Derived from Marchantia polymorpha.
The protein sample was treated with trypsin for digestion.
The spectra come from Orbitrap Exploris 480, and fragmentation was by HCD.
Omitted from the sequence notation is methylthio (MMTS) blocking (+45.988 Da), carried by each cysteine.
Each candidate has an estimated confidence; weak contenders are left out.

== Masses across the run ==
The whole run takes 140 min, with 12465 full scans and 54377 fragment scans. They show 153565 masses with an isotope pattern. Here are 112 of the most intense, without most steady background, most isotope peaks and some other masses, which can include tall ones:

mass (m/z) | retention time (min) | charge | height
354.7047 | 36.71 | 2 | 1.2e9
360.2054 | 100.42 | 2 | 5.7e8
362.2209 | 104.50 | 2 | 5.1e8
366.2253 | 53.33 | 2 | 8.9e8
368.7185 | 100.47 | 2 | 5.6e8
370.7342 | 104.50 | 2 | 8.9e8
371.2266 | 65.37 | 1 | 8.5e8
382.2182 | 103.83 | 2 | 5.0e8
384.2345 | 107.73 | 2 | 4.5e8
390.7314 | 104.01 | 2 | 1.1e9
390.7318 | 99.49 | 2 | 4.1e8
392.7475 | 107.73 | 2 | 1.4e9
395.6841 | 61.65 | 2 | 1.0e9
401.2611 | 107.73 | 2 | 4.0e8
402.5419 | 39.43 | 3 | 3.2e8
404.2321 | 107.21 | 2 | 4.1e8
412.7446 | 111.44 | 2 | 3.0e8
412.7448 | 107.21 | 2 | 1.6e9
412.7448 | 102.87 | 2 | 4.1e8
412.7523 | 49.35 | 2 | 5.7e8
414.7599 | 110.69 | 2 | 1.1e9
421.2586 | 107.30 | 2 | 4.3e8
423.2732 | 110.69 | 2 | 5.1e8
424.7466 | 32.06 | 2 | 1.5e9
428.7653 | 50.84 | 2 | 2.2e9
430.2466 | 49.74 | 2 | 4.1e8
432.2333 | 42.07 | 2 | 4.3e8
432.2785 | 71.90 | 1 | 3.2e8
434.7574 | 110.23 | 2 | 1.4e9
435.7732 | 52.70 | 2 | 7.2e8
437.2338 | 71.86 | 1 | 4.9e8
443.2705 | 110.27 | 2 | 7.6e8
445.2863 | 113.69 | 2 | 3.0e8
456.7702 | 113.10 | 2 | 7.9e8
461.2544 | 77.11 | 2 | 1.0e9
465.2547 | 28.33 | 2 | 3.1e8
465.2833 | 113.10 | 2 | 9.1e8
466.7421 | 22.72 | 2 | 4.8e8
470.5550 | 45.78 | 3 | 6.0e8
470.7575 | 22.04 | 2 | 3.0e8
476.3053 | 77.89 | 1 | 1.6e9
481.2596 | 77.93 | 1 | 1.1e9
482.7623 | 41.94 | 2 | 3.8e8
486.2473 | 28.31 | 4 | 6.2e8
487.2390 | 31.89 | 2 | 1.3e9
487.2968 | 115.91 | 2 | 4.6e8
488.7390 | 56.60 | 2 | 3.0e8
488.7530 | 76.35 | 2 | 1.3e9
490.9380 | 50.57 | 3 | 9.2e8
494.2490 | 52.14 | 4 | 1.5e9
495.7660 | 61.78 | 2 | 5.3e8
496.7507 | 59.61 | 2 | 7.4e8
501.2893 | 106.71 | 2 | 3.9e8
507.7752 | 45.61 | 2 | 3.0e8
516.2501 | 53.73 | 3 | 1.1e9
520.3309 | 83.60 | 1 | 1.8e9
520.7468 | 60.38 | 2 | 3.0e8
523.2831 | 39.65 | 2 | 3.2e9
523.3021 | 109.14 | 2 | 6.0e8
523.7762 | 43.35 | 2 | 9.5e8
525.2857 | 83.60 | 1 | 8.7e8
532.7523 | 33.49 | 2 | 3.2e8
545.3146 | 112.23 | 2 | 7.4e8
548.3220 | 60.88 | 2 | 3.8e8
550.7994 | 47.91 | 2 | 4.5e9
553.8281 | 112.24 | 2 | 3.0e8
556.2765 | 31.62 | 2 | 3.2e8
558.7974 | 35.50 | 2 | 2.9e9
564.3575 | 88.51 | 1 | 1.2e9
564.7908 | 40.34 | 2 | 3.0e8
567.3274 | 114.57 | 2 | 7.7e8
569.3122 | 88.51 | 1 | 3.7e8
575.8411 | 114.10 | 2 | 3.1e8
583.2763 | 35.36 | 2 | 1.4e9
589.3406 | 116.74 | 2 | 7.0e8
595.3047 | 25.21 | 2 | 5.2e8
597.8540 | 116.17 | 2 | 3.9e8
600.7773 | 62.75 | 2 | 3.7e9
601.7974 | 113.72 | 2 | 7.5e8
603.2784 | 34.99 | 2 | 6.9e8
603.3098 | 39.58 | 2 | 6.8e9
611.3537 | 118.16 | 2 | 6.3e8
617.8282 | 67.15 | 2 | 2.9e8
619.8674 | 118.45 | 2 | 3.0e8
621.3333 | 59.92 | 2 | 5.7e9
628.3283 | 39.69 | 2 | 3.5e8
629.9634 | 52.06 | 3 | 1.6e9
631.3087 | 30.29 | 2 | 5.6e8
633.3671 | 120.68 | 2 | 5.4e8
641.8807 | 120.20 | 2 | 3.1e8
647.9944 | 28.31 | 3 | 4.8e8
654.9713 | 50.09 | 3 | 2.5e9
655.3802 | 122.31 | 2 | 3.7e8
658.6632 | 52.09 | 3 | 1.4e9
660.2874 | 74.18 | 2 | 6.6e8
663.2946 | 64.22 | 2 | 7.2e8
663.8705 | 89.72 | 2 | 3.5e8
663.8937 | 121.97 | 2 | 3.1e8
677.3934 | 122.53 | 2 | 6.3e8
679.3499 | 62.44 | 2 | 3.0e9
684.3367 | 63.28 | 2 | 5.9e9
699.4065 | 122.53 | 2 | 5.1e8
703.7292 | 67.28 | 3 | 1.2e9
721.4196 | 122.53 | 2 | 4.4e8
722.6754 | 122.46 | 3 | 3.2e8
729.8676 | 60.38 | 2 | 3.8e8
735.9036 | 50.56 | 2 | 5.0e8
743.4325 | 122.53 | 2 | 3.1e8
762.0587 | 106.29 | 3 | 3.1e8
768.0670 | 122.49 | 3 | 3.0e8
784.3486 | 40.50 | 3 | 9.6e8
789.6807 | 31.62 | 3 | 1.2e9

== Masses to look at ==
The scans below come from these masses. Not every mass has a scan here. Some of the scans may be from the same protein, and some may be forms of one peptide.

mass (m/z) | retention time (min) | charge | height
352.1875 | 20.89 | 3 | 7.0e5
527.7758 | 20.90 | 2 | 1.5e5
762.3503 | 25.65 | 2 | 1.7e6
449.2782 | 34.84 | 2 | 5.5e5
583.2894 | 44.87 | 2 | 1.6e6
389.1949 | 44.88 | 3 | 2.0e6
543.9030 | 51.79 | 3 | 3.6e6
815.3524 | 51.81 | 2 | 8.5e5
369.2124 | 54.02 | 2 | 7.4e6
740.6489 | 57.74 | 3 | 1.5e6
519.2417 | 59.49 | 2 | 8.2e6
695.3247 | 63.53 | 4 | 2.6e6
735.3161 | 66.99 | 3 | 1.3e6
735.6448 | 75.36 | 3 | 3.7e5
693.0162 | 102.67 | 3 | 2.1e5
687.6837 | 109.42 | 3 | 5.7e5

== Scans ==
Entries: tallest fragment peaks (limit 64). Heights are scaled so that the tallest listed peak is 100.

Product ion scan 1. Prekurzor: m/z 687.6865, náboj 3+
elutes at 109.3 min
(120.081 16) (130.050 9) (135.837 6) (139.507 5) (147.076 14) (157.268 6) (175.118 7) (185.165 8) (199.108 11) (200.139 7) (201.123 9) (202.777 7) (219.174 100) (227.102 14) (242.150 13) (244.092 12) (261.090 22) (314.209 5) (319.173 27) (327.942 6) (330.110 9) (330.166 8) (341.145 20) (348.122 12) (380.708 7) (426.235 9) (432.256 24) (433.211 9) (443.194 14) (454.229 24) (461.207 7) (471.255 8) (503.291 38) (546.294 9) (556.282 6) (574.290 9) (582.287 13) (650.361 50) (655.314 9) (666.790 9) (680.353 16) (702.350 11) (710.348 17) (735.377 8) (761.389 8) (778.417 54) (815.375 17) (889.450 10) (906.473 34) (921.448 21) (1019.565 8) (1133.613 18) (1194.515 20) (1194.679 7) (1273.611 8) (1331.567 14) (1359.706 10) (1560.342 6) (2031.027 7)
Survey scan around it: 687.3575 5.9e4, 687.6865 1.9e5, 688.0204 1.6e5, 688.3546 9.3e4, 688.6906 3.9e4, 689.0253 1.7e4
Annotation: [(175.118, "y(1)+ +R"), (319.173, "y(3)+ +SG"), (432.256, "y(4)+ +I"), (503.291, "y(5)+ +A"), (650.361, "y(6)+ +F"), (778.417, "y(7)+ +Q"), (906.473, "y(8)+ +Q"), (1019.565, "y(9)+ +L"), (1133.613, "y(10)+ +N"), (1359.706, "y(12)+ +PE"), (680.353, "y(12)++"), (261.090, "b(2)+ +ME"), (348.122, "b(3)+ +S"), (461.207, "b(4)+ +L"), (574.290, "b(5)+ +L"), (702.350, "b(6)+ +Q"), (761.389, "y(7)-NH3+"), (380.708, "y(7)-H2O++"), (889.450, "y(8)-NH3+"), (735.377, "y(13)-H2O++"), (330.110, "b(3)-H2O+"), (443.194, "b(4)-H2O+"), (556.282, "b(5)-H2O+"), (433.211, "a(4)+"), (546.294, "a(5)+"), (199.108, "PE-CO internal"), (201.123, "SL internal"), (227.102, "PE internal"), (242.150, "LQ internal"), (244.092, "EN internal"), (314.209, "SLL internal"), (330.166, "ESL internal"), (341.145, "PEN internal"), (454.229, "PENL internal"), (582.287, "PENLQ internal"), (710.348, "PENLQQ internal"), (120.081, "Imm-F")]
Potential peptides:
1. MESLLQPENLQQFAISGR, 0.99

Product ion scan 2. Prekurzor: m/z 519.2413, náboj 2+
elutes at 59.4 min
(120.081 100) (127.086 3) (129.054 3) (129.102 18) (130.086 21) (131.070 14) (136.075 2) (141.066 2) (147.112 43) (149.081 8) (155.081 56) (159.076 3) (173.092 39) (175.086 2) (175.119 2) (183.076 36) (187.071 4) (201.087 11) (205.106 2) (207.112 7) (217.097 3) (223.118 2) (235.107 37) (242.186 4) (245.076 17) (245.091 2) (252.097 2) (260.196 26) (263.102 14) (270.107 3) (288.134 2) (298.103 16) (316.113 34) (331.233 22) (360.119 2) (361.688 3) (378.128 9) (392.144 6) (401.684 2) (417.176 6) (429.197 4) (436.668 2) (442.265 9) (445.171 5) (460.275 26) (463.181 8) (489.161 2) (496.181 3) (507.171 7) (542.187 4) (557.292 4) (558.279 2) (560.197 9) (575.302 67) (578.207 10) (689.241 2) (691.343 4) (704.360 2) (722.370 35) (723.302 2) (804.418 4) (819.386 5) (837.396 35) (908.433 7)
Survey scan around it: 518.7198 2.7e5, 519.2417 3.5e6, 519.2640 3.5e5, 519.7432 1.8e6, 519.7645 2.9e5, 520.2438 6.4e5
Annotation: [(147.112, "y(1)+ +K"), (260.196, "y(2)+ +L"), (331.233, "y(3)+ +A"), (460.275, "y(4)+ +E"), (575.302, "y(5)+ +D"), (722.370, "y(6)+ +F"), (361.688, "y(6)++"), (837.396, "y(7)+ +D"), (908.433, "y(8)+ +A"), (201.087, "b(2)+ +EA"), (316.113, "b(3)+ +D"), (463.181, "b(4)+ +F"), (578.207, "b(5)+ +D"), (129.102, "y(1)-H2O+"), (130.086, "y(1)-NH3+"), (242.186, "y(2)-H2O+"), (442.265, "y(4)-H2O+"), (557.292, "y(5)-H2O+"), (558.279, "y(5)-NH3+"), (704.360, "y(6)-H2O+"), (819.386, "y(7)-H2O+"), (183.076, "b(2)-H2O+"), (298.103, "b(3)-H2O+"), (445.171, "b(4)-H2O+"), (560.197, "b(5)-H2O+"), (689.241, "b(6)-H2O+"), (173.092, "a(2)+"), (159.076, "AD-CO internal"), (187.071, "AD internal"), (235.107, "DF-CO internal"), (245.076, "DE internal"), (263.102, "DF internal"), (378.128, "DFD internal"), (392.144, "FDE internal"), (429.197, "DEAL internal"), (507.171, "DFDE internal"), (120.081, "Imm-F")]
Potential peptides:
1. EADFDEALK, 0.99

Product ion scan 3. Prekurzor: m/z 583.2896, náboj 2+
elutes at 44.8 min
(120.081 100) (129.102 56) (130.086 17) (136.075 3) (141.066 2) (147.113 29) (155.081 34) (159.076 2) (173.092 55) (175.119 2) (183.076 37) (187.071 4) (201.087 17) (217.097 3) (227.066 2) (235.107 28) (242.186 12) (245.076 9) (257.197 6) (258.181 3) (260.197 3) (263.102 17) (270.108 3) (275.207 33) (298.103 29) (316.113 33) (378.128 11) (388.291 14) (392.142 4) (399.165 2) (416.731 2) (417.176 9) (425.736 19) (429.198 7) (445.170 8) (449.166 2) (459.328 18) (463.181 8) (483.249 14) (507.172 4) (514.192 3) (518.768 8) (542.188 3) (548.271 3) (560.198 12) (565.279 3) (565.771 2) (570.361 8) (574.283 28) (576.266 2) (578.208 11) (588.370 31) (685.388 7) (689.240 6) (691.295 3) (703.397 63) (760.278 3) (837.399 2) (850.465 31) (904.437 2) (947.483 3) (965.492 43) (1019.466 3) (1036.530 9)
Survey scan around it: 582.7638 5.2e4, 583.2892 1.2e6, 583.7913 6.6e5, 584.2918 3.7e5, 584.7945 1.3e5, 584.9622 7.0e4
Against scan 2, the neutral mass is about 128.10 Da heavier. Shared peaks include that scan's b(2)+, b(3)+, b(4)+, b(5)+ and y(1)+. Shifted by that mass: that scan's y(2)+ to 388.291 (y(3)+ here), y(3)+ to 459.328 (y(4)+ here), y(4)+ to 588.370 (y(5)+ here), y(5)+ to 703.397 (y(6)+ here), y(6)+ to 850.465 (y(7)+ here).
Annotation: [(147.113, "y(1)+ +K"), (275.207, "y(2)+ +K"), (388.291, "y(3)+ +L"), (459.328, "y(4)+ +A"), (588.370, "y(5)+ +E"), (703.397, "y(6)+ +D"), (850.465, "y(7)+ +F"), (425.736, "y(7)++"), (965.492, "y(8)+ +D"), (483.249, "y(8)++"), (1036.530, "y(9)+ +A"), (518.768, "y(9)++"), (201.087, "b(2)+ +EA"), (316.113, "b(3)+ +D"), (463.181, "b(4)+ +F"), (578.208, "b(5)+ +D"), (1019.466, "b(9)+"), (129.102, "y(1)-H2O+"), (130.086, "y(1)-NH3+"), (257.197, "y(2)-H2O+"), (258.181, "y(2)-NH3+"), (570.361, "y(5)-H2O+"), (685.388, "y(6)-H2O+"), (416.731, "y(7)-H2O++"), (947.483, "y(8)-H2O+"), (183.076, "b(2)-H2O+"), (298.103, "b(3)-H2O+"), (445.170, "b(4)-H2O+"), (560.198, "b(5)-H2O+"), (689.240, "b(6)-H2O+"), (760.278, "b(7)-H2O+"), (173.092, "a(2)+"), (574.283, "p-H2O++"), (159.076, "AD-CO internal"), (187.071, "AD internal"), (227.066, "DE-H2O internal"), (235.107, "DF-CO internal"), (242.186, "LK internal"), (245.076, "DE internal"), (263.102, "DF internal"), (378.128, "DFD internal"), (392.142, "FDE internal"), (429.198, "DEAL internal"), (449.166, "ADFD internal"), (507.172, "DFDE internal"), (120.081, "Imm-F")]
Potential peptides:
1. EADFDEALKK, 0.99

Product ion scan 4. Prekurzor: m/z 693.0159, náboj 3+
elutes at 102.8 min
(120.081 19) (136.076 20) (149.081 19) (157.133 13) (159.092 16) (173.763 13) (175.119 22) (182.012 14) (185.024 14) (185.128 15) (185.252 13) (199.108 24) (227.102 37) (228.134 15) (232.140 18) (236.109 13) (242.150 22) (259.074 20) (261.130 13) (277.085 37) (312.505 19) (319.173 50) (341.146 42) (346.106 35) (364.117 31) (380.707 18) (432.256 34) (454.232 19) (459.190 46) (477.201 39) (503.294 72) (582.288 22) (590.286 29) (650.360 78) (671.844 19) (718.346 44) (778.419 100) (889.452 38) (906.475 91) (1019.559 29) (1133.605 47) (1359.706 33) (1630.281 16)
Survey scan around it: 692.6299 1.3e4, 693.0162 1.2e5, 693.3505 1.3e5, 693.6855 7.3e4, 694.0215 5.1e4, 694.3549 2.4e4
Against scan 1, this peptide measures about 15.99 Da heavier. Recurring here: scan 1's y(4)+, y(5)+, y(6)+, y(7)+, y(8)+, y(9)+, y(10)+ and y(12)+. Moved by the same mass: scan 1's b(2)+ to 277.085, b(3)+ to 364.117, b(4)+ to 477.201, b(5)+ to 590.286, b(6)+ to 718.346.
Annotation: [(175.119, "y(1)+ +R"), (232.140, "y(2)+ +G"), (319.173, "y(3)+ +S"), (432.256, "y(4)+ +I"), (503.294, "y(5)+ +A"), (650.360, "y(6)+ +F"), (778.419, "y(7)+ +Q"), (906.475, "y(8)+ +Q"), (1019.559, "y(9)+ +L"), (1133.605, "y(10)+ +N"), (1359.706, "y(12)+ +PE"), (277.085, "b(2)+ +M[+15.9949]E"), (364.117, "b(3)+ +S"), (477.201, "b(4)+ +L"), (590.286, "b(5)+ +L"), (718.346, "b(6)+ +Q"), (380.707, "y(7)-H2O++"), (889.452, "y(8)-NH3+"), (671.844, "y(12)-NH3++"), (259.074, "b(2)-H2O+"), (346.106, "b(3)-H2O+"), (459.190, "b(4)-H2O+"), (157.133, "AI-CO internal"), (185.128, "AI internal"), (199.108, "PE-CO internal"), (227.102, "PE internal"), (228.134, "NL internal"), (242.150, "LQ internal"), (341.146, "PEN internal"), (454.232, "PENL internal"), (582.288, "PENLQ internal"), (120.081, "Imm-F")]
Potential peptides:
1. M[+15.9949]ESLLQPENLQQFAISGR, 0.99

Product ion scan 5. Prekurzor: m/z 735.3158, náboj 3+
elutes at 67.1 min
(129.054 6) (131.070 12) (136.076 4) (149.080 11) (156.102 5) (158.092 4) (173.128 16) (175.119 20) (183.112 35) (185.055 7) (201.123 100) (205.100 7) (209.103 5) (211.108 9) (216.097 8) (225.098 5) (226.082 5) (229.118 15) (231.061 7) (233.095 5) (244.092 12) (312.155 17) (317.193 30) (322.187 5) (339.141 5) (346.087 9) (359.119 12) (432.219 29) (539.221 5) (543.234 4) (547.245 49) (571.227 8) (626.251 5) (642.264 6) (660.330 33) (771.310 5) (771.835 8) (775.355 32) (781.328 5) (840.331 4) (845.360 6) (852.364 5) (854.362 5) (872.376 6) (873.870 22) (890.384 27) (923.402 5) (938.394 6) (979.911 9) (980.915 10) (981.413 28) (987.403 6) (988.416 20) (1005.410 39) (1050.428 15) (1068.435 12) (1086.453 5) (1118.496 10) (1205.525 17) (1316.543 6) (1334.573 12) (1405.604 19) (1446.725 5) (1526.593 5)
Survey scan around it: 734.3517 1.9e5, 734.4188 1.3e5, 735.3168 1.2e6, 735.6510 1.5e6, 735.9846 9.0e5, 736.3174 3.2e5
Annotation: [(175.119, "y(1)+ +R"), (317.193, "y(3)+ +AA"), (432.219, "y(4)+ +D"), (547.245, "y(5)+ +D"), (660.330, "y(6)+ +L"), (775.355, "y(7)+ +D"), (890.384, "y(8)+ +D"), (1005.410, "y(9)+ +D"), (1118.496, "y(10)+ +L"), (1205.525, "y(11)+ +S"), (1334.573, "y(12)+ +E"), (1405.604, "y(13)+ +A"), (771.835, "y(14)++ +H"), (872.376, "y(16)++ +NS"), (988.416, "y(18)++ +TM"), (229.118, "b(2)+ +EV"), (1086.453, "b(10)+"), (158.092, "y(1)-NH3+"), (987.403, "y(9)-H2O+"), (211.108, "b(2)-H2O+"), (312.155, "b(3)-H2O+"), (781.328, "b(7)-H2O+"), (852.364, "b(8)-H2O+"), (981.413, "b(9)-H2O+"), (1068.435, "b(10)-H2O+"), (1526.593, "b(14)-H2O+"), (201.123, "a(2)+"), (205.100, "TM-CO internal"), (209.103, "HA internal"), (225.098, "SH internal"), (231.061, "DD internal"), (233.095, "TM internal"), (339.141, "NSH internal"), (346.087, "DDD internal")]
Potential peptides:
1. EVTMNSHAESLDDDLDDAAR, 0.99

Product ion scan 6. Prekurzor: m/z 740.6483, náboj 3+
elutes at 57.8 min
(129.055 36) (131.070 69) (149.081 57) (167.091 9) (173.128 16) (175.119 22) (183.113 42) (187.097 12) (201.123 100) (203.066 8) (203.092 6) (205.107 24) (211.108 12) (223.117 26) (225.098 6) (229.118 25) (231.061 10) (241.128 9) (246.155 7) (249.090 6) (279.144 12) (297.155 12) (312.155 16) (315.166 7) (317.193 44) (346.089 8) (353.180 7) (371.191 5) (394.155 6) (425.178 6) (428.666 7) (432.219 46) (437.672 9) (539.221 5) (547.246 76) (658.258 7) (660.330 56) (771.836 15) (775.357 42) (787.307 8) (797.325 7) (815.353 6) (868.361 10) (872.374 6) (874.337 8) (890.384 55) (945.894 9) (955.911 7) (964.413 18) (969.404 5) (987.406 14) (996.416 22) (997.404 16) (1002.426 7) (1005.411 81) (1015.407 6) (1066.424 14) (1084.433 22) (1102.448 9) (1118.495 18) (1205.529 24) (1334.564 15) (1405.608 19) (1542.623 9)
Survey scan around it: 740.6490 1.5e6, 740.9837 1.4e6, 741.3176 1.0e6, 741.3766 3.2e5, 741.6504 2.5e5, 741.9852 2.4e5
Compared with scan 5, the neutral mass is about 16.00 Da heavier. Shared peaks include scan 5's y(8)+, y(9)+, y(10)+, y(11)+, y(12)+, y(13)+, y(14)++ and y(16)++. Moved by the same mass, divided by the ion's charge: scan 5's b(10)+ to 1102.448, y(18)++ to 996.416.
Annotation: [(175.119, "y(1)+ +R"), (246.155, "y(2)+ +A"), (317.193, "y(3)+ +A"), (432.219, "y(4)+ +D"), (547.246, "y(5)+ +D"), (660.330, "y(6)+ +L"), (775.357, "y(7)+ +D"), (890.384, "y(8)+ +D"), (1005.411, "y(9)+ +D"), (1118.495, "y(10)+ +L"), (1205.529, "y(11)+ +S"), (1334.564, "y(12)+ +E"), (1405.608, "y(13)+ +A"), (771.836, "y(14)++ +H"), (815.353, "y(15)++ +S"), (872.374, "y(16)++ +N"), (945.894, "y(17)++ +M[+15.9949]"), (996.416, "y(18)++ +T"), (229.118, "b(2)+ +EV"), (1015.407, "b(9)+"), (1102.448, "b(10)+ +S"), (987.406, "y(9)-H2O+"), (964.413, "y(18)-CH4SO++"), (211.108, "b(2)-H2O+"), (312.155, "b(3)-H2O+"), (797.325, "b(7)-H2O+"), (868.361, "b(8)-H2O+"), (997.404, "b(9)-H2O+"), (1084.433, "b(10)-H2O+"), (201.123, "a(2)+"), (203.066, "DD-CO internal"), (225.098, "SH internal"), (231.061, "DD internal"), (249.090, "TM[+15.9949] internal"), (346.089, "DDD internal"), (425.178, "SHAE internal")]
Potential peptides:
1. EVTM[+15.9949]NSHAESLDDDLDDAAR, 0.99

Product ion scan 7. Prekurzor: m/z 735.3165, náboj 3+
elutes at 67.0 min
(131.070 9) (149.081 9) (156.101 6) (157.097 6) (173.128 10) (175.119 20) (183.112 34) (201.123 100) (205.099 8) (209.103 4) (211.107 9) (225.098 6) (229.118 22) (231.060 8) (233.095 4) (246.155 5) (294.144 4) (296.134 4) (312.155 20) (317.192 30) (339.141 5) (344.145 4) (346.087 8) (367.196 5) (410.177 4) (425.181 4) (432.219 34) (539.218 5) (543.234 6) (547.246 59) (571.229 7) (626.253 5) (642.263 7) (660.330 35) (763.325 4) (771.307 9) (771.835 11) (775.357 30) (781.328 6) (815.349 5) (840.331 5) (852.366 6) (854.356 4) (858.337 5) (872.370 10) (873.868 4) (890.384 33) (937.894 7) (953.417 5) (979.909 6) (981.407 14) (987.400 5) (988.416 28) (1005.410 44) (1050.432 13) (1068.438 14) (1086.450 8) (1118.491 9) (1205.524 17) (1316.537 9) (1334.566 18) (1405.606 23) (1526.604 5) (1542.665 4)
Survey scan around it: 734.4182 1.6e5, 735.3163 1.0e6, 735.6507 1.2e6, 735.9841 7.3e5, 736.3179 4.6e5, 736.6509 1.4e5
Same precursor as scan 5 and at about the same time. Shared peaks include scan 5's y(9)+, y(10)+, y(11)+, y(12)+, y(13)+, y(14)++, y(16)++ and y(18)++.
Annotation: [(175.119, "y(1)+ +R"), (246.155, "y(2)+ +A"), (317.192, "y(3)+ +A"), (432.219, "y(4)+ +D"), (547.246, "y(5)+ +D"), (660.330, "y(6)+ +L"), (775.357, "y(7)+ +D"), (890.384, "y(8)+ +D"), (1005.410, "y(9)+ +D"), (1118.491, "y(10)+ +L"), (1205.524, "y(11)+ +S"), (1334.566, "y(12)+ +E"), (1405.606, "y(13)+ +A"), (1542.665, "y(14)+ +H"), (771.835, "y(14)++"), (815.349, "y(15)++ +S"), (872.370, "y(16)++ +N"), (937.894, "y(17)++ +M"), (988.416, "y(18)++ +T"), (229.118, "b(2)+ +EV"), (1086.450, "b(10)+"), (987.400, "y(9)-H2O+"), (763.325, "y(14)-NH3++"), (211.107, "b(2)-H2O+"), (312.155, "b(3)-H2O+"), (781.328, "b(7)-H2O+"), (852.366, "b(8)-H2O+"), (981.407, "b(9)-H2O+"), (1068.438, "b(10)-H2O+"), (1526.604, "b(14)-H2O+"), (201.123, "a(2)+"), (205.099, "TM-CO internal"), (209.103, "HA internal"), (225.098, "SH internal"), (231.060, "DD internal"), (233.095, "TM internal"), (296.134, "SHA internal"), (339.141, "NSH internal"), (344.145, "LDD internal"), (346.087, "DDD internal"), (410.177, "NSHA internal")]
Potential peptides:
1. EVTMNSHAESLDDDLDDAAR, 0.99

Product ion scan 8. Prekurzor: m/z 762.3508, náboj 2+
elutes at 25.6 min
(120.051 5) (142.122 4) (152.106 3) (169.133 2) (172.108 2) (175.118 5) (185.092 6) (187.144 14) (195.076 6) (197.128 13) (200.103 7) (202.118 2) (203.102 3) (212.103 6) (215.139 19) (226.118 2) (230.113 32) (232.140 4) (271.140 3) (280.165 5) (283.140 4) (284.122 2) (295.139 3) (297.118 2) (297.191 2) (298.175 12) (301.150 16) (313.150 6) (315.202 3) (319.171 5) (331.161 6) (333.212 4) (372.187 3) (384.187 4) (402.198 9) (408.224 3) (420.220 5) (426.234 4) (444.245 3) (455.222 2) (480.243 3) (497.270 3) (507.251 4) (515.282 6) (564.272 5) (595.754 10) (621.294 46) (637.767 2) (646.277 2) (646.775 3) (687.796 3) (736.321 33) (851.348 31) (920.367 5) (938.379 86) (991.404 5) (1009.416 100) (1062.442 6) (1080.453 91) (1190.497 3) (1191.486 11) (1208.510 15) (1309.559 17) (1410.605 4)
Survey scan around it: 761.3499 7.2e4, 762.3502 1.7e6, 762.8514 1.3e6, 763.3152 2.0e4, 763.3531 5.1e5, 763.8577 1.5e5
Annotation: [(175.118, "y(1)+ +R"), (232.140, "y(2)+ +G"), (319.171, "y(3)+ +S"), (420.220, "y(4)+ +T"), (507.251, "y(5)+ +S"), (564.272, "y(6)+ +G"), (621.294, "y(7)+ +G"), (736.321, "y(8)+ +D"), (851.348, "y(9)+ +D"), (938.379, "y(10)+ +S"), (1009.416, "y(11)+ +A"), (1080.453, "y(12)+ +A"), (1208.510, "y(13)+ +Q"), (1309.559, "y(14)+ +T"), (1410.605, "y(15)+ +T"), (215.139, "b(2)+ +LT"), (444.245, "b(4)+ +TQ"), (515.282, "b(5)+ +A"), (920.367, "y(10)-H2O+"), (991.404, "y(11)-H2O+"), (1062.442, "y(12)-H2O+"), (1190.497, "y(13)-H2O+"), (1191.486, "y(13)-NH3+"), (595.754, "y(13)-H2O++"), (646.277, "y(14)-H2O++"), (646.775, "y(14)-NH3++"), (197.128, "b(2)-H2O+"), (298.175, "b(3)-H2O+"), (426.234, "b(4)-H2O+"), (497.270, "b(5)-H2O+"), (187.144, "a(2)+"), (172.108, "QA-CO internal"), (185.092, "TT-H2O internal"), (200.103, "QA internal"), (202.118, "TQ-CO internal"), (203.102, "TT internal"), (212.103, "TQ-H2O internal"), (230.113, "TQ internal"), (271.140, "QAA internal"), (283.140, "TQA-H2O internal"), (301.150, "TQA internal"), (313.150, "TTQ-H2O internal"), (331.161, "TTQ internal"), (372.187, "TQAA internal"), (402.198, "TTQA internal")]
Potential peptides:
1. LTTQAASDDGGSTSGR, 0.99

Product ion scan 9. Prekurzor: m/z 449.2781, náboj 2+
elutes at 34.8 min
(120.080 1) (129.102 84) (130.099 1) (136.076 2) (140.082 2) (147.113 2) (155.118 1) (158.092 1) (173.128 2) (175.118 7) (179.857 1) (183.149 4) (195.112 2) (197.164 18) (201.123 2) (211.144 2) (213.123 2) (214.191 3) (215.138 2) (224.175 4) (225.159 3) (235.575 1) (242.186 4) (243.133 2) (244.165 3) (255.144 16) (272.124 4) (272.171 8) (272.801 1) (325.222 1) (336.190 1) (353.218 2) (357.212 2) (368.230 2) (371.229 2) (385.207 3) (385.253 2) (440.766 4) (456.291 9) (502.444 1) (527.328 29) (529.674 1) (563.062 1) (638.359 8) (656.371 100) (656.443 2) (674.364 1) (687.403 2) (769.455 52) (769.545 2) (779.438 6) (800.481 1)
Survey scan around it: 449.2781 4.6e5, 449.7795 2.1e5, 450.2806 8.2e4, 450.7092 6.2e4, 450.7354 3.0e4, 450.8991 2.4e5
Annotation: [(175.118, "y(1)+ +R"), (272.171, "y(2)+ +P"), (385.253, "y(3)+ +L"), (456.291, "y(4)+ +A"), (527.328, "y(5)+ +A"), (656.371, "y(6)+ +E"), (769.455, "y(7)+ +I"), (242.186, "b(2)+ +KI"), (371.229, "b(3)+ +E"), (158.092, "y(1)-NH3+"), (255.144, "y(2)-NH3+"), (368.230, "y(3)-NH3+"), (638.359, "y(6)-H2O+"), (224.175, "b(2)-H2O+"), (225.159, "b(2)-NH3+"), (353.218, "b(3)-H2O+"), (213.123, "b(4)-NH3++"), (214.191, "a(2)+"), (440.766, "p-NH3++"), (183.149, "LP-CO internal"), (211.144, "LP internal"), (215.138, "IE-CO internal"), (243.133, "IE internal"), (272.124, "EAA internal"), (385.207, "IEAA internal")]
Potential peptides:
1. KIEAALPR, 0.99

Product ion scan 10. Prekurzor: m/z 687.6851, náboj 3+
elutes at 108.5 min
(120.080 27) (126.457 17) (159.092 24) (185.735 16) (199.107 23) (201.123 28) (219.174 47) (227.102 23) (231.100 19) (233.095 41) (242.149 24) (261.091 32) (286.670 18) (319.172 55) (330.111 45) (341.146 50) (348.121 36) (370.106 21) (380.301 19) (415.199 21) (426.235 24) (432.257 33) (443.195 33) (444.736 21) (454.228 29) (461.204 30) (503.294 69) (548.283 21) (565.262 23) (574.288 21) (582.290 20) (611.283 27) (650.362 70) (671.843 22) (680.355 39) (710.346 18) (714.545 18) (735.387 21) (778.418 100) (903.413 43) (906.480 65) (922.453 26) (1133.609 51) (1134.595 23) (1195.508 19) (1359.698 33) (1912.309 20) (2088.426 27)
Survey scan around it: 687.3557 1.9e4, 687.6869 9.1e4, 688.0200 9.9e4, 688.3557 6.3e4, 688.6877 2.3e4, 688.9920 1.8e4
Same precursor as scan 1. Recurring here: scan 1's y(4)+, y(5)+, y(6)+, y(7)+, y(8)+, y(10)+, y(12)+ and y(12)++.
Annotation: [(319.172, "y(3)+ +SGR"), (432.257, "y(4)+ +I"), (503.294, "y(5)+ +A"), (650.362, "y(6)+ +F"), (778.418, "y(7)+ +Q"), (906.480, "y(8)+ +Q"), (1133.609, "y(10)+ +NL"), (1359.698, "y(12)+ +PE"), (680.355, "y(12)++"), (261.091, "b(2)+ +ME"), (348.121, "b(3)+ +S"), (461.204, "b(4)+ +L"), (574.288, "b(5)+ +L"), (444.736, "y(8)-H2O++"), (671.843, "y(12)-NH3++"), (735.387, "y(13)-H2O++"), (330.111, "b(3)-H2O+"), (443.195, "b(4)-H2O+"), (233.095, "a(2)+"), (199.107, "PE-CO internal"), (201.123, "SL internal"), (227.102, "PE internal"), (242.149, "LQ internal"), (341.146, "PEN internal"), (454.228, "PENL internal"), (582.290, "PENLQ internal"), (710.346, "PENLQQ internal"), (120.080, "Imm-F")]
Potential peptides:
1. MESLLQPENLQQFAISGR, 0.99

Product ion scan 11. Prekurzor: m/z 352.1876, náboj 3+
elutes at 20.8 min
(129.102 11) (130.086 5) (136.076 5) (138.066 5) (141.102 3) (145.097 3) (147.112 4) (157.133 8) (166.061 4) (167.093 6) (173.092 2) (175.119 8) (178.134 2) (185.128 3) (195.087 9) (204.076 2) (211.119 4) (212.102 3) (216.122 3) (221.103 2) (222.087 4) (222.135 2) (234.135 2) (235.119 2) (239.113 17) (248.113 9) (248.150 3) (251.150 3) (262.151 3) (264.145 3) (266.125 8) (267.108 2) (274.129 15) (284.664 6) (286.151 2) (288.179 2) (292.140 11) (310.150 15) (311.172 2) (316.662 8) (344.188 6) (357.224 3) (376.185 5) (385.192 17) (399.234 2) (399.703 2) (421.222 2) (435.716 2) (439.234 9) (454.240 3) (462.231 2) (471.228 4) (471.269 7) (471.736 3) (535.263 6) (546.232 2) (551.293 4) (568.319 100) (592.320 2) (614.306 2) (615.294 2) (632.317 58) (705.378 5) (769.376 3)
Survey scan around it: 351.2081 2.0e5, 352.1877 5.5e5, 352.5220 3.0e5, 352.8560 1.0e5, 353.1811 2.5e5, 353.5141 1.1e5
Annotation: [(175.119, "y(1)+ +R"), (421.222, "y(3)+ +VM[+15.9949]"), (535.263, "y(4)+ +N"), (632.317, "y(5)+ +P"), (316.662, "y(5)++"), (769.376, "y(6)+ +H"), (385.192, "y(6)++"), (435.716, "y(7)++ +T"), (185.128, "b(2)+ +IA"), (357.224, "y(3)-CH4SO+"), (471.269, "y(4)-CH4SO+"), (568.319, "y(5)-CH4SO+"), (615.294, "y(5)-NH3+"), (284.664, "y(5)-CH4SO++"), (705.378, "y(6)-CH4SO+"), (462.231, "y(8)-H2O++"), (157.133, "a(2)+"), (292.140, "ATH-H2O internal"), (310.150, "ATH internal"), (311.172, "PNV internal")]
Potential peptides:
1. IATHPNVM[+15.9949]R, 0.99

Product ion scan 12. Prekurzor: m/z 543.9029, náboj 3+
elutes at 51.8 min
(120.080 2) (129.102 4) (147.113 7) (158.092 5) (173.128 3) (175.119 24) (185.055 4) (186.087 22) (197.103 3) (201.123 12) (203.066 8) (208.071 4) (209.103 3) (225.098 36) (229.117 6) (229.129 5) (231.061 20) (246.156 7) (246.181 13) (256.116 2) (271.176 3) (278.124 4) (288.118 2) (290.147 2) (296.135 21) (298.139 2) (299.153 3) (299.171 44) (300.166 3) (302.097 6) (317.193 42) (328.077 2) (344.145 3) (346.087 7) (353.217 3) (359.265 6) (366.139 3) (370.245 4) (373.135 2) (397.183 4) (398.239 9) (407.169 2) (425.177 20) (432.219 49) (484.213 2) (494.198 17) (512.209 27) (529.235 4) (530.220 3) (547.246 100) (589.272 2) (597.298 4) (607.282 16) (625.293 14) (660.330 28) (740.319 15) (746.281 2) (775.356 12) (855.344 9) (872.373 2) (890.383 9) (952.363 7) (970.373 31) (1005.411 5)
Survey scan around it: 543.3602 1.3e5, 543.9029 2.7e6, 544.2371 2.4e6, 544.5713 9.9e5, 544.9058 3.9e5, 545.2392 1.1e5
Relative to scan 5, the neutral mass is about 574.24 Da lighter. The peaks in common include that scan's y(1)+, y(3)+, y(4)+, y(5)+, y(6)+, y(7)+, y(8)+ and y(9)+. Moved by the same mass: that scan's b(10)+ to 512.209 (b(5)+ here).
Annotation: [(175.119, "y(1)+ +R"), (246.156, "y(2)+ +A"), (317.193, "y(3)+ +A"), (432.219, "y(4)+ +D"), (547.246, "y(5)+ +D"), (660.330, "y(6)+ +L"), (775.356, "y(7)+ +D"), (890.383, "y(8)+ +D"), (1005.411, "y(9)+ +D"), (225.098, "b(2)+ +SH"), (296.135, "b(3)+ +A"), (425.177, "b(4)+ +E"), (512.209, "b(5)+ +S"), (625.293, "b(6)+ +L"), (740.319, "b(7)+ +D"), (855.344, "b(8)+ +D"), (970.373, "b(9)+ +D"), (158.092, "y(1)-NH3+"), (229.129, "y(2)-NH3+"), (300.166, "y(3)-NH3+"), (529.235, "y(5)-H2O+"), (530.220, "y(5)-NH3+"), (872.373, "y(8)-H2O+"), (278.124, "b(3)-H2O+"), (407.169, "b(4)-H2O+"), (494.198, "b(5)-H2O+"), (607.282, "b(6)-H2O+"), (952.363, "b(9)-H2O+"), (197.103, "a(2)+"), (397.183, "a(4)+"), (484.213, "a(5)+"), (597.298, "a(6)+"), (173.128, "SL-CO internal"), (201.123, "SL internal"), (203.066, "DD-CO internal"), (209.103, "HA internal"), (229.117, "LD internal"), (231.061, "DD internal"), (288.118, "AES internal"), (302.097, "DDA internal"), (344.145, "LDD internal"), (346.087, "DDD internal"), (373.135, "DDAA internal")]
Potential peptides:
1. SHAESLDDDLDDAAR, 0.99

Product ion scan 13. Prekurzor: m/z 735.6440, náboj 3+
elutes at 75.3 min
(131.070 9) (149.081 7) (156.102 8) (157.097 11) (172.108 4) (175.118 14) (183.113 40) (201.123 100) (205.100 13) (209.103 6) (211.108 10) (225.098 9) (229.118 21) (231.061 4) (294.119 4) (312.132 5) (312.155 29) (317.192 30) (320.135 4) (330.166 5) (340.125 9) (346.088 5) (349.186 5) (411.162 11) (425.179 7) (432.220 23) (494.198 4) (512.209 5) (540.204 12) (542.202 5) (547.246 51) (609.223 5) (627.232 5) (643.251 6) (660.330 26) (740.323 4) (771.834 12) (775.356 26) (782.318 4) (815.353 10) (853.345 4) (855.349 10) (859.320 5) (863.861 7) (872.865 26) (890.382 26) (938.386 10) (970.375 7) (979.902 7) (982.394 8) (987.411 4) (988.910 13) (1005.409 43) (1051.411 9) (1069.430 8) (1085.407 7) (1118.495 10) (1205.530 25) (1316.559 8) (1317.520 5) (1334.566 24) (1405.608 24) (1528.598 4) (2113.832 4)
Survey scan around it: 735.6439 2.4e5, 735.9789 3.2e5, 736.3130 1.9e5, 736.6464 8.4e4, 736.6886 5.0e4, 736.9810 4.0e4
Relative to scan 7, this peptide measures about 0.98 Da heavier. The peaks in common include that scan's y(8)+, y(9)+, y(10)+, y(11)+, y(12)+, y(13)+, y(14)++ and y(15)++. Shifted by that mass, divided by the ion's charge: that scan's y(16)++ to 872.865, y(17)++ to 938.386, y(18)++ to 988.910.
Annotation: [(175.118, "y(1)+ +R"), (317.192, "y(3)+ +AA"), (432.220, "y(4)+ +D"), (547.246, "y(5)+ +D"), (660.330, "y(6)+ +L"), (775.356, "y(7)+ +D"), (890.382, "y(8)+ +D"), (1005.409, "y(9)+ +D"), (1118.495, "y(10)+ +L"), (1205.530, "y(11)+ +S"), (1334.566, "y(12)+ +E"), (1405.608, "y(13)+ +A"), (771.834, "y(14)++ +H"), (815.353, "y(15)++ +S"), (872.865, "y(16)++ +N[+0.9840]"), (938.386, "y(17)++ +M"), (988.910, "y(18)++ +T"), (229.118, "b(2)+ +EV"), (330.166, "b(3)+ +T"), (1316.559, "y(12)-H2O+"), (863.861, "y(16)-H2O++"), (979.902, "y(18)-H2O++"), (211.108, "b(2)-H2O+"), (312.155, "b(3)-H2O+"), (782.318, "b(7)-H2O+"), (853.345, "b(8)-H2O+"), (982.394, "b(9)-H2O+"), (1069.430, "b(10)-H2O+"), (201.123, "a(2)+"), (209.103, "HA internal"), (225.098, "SH internal"), (231.061, "DD internal"), (340.125, "N[+0.9840]SH internal"), (346.088, "DDD internal"), (411.162, "N[+0.9840]SHA internal"), (425.179, "SHAE internal")]
Potential peptides:
1. EVTMN[+0.9840]SHAESLDDDLDDAAR, 0.99

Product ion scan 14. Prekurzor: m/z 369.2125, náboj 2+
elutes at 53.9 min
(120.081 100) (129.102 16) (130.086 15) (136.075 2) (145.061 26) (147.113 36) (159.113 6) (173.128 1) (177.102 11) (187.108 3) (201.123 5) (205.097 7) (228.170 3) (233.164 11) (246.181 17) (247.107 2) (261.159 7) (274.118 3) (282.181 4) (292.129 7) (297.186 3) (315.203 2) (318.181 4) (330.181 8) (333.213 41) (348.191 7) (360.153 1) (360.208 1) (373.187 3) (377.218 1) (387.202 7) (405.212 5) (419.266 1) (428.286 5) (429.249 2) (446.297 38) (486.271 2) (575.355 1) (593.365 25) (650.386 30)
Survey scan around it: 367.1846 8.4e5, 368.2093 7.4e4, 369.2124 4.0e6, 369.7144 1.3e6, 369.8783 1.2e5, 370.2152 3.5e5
Annotation: [(147.113, "y(1)+ +K"), (246.181, "y(2)+ +V"), (333.213, "y(3)+ +S"), (446.297, "y(4)+ +L"), (593.365, "y(5)+ +F"), (297.186, "y(5)++"), (650.386, "y(6)+ +G"), (145.061, "b(2)+ +SG"), (292.129, "b(3)+ +F"), (405.212, "b(4)+ +L"), (129.102, "y(1)-H2O+"), (130.086, "y(1)-NH3+"), (228.170, "y(2)-H2O+"), (315.203, "y(3)-H2O+"), (428.286, "y(4)-H2O+"), (575.355, "y(5)-H2O+"), (274.118, "b(3)-H2O+"), (387.202, "b(4)-H2O+"), (377.218, "a(4)+"), (360.208, "p-H2O++"), (159.113, "SV-CO internal"), (173.128, "LS-CO internal"), (177.102, "GF-CO internal"), (187.108, "SV internal"), (201.123, "LS internal"), (205.097, "GF internal"), (233.164, "FL-CO internal"), (261.159, "FL internal"), (318.181, "GFL internal"), (330.181, "FLS-H2O internal"), (348.191, "FLS internal"), (120.081, "Imm-F")]
Potential peptides:
1. SGFLSVK, 0.99

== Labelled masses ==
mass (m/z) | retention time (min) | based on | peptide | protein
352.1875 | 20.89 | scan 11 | IATHPNVM[+15.9949]R | RNA cytidine acetyltransferase (A0A2R6X7W2)
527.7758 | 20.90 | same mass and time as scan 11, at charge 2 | IATHPNVM[+15.9949]R | RNA cytidine acetyltransferase (A0A2R6X7W2)
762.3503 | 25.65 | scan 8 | LTTQAASDDGGSTSGR | RNA cytidine acetyltransferase (A0A2R6X7W2)
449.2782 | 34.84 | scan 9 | KIEAALPR | RNA cytidine acetyltransferase (A0A2R6X7W2)
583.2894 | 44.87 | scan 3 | EADFDEALKK | RNA cytidine acetyltransferase (A0A2R6X7W2)
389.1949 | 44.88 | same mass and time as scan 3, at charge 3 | EADFDEALKK | RNA cytidine acetyltransferase (A0A2R6X7W2)
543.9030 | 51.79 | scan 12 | SHAESLDDDLDDAAR | RNA cytidine acetyltransferase (A0A2R6X7W2)
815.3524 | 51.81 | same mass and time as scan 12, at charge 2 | SHAESLDDDLDDAAR | RNA cytidine acetyltransferase (A0A2R6X7W2)
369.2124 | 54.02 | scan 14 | SGFLSVK | RNA cytidine acetyltransferase (A0A2R6X7W2)
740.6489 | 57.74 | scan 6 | EVTM[+15.9949]NSHAESLDDDLDDAAR | RNA cytidine acetyltransferase (A0A2R6X7W2)
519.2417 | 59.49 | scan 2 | EADFDEALK | RNA cytidine acetyltransferase (A0A2R6X7W2)
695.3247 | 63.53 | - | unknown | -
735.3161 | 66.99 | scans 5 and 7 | EVTMNSHAESLDDDLDDAAR | RNA cytidine acetyltransferase (A0A2R6X7W2)
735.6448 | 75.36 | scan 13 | EVTMN[+0.9840]SHAESLDDDLDDAAR | RNA cytidine acetyltransferase (A0A2R6X7W2)
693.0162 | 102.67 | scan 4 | M[+15.9949]ESLLQPENLQQFAISGR | RNA cytidine acetyltransferase (A0A2R6X7W2)
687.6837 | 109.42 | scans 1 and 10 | MESLLQPENLQQFAISGR | RNA cytidine acetyltransferase (A0A2R6X7W2)

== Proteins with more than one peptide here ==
- Scans 1, 2, 3, 4, 5, 6, 7, 8, 9, 10, 11, 12, 13 and 14: 9 peptides of RNA cytidine acetyltransferase (MARPO_0031s0153, A0A2R6X7W2). These scans cover residues 437-452, 624-632, 921-928, 931-950, 960-987 and 995-1001 of its 1039 residues.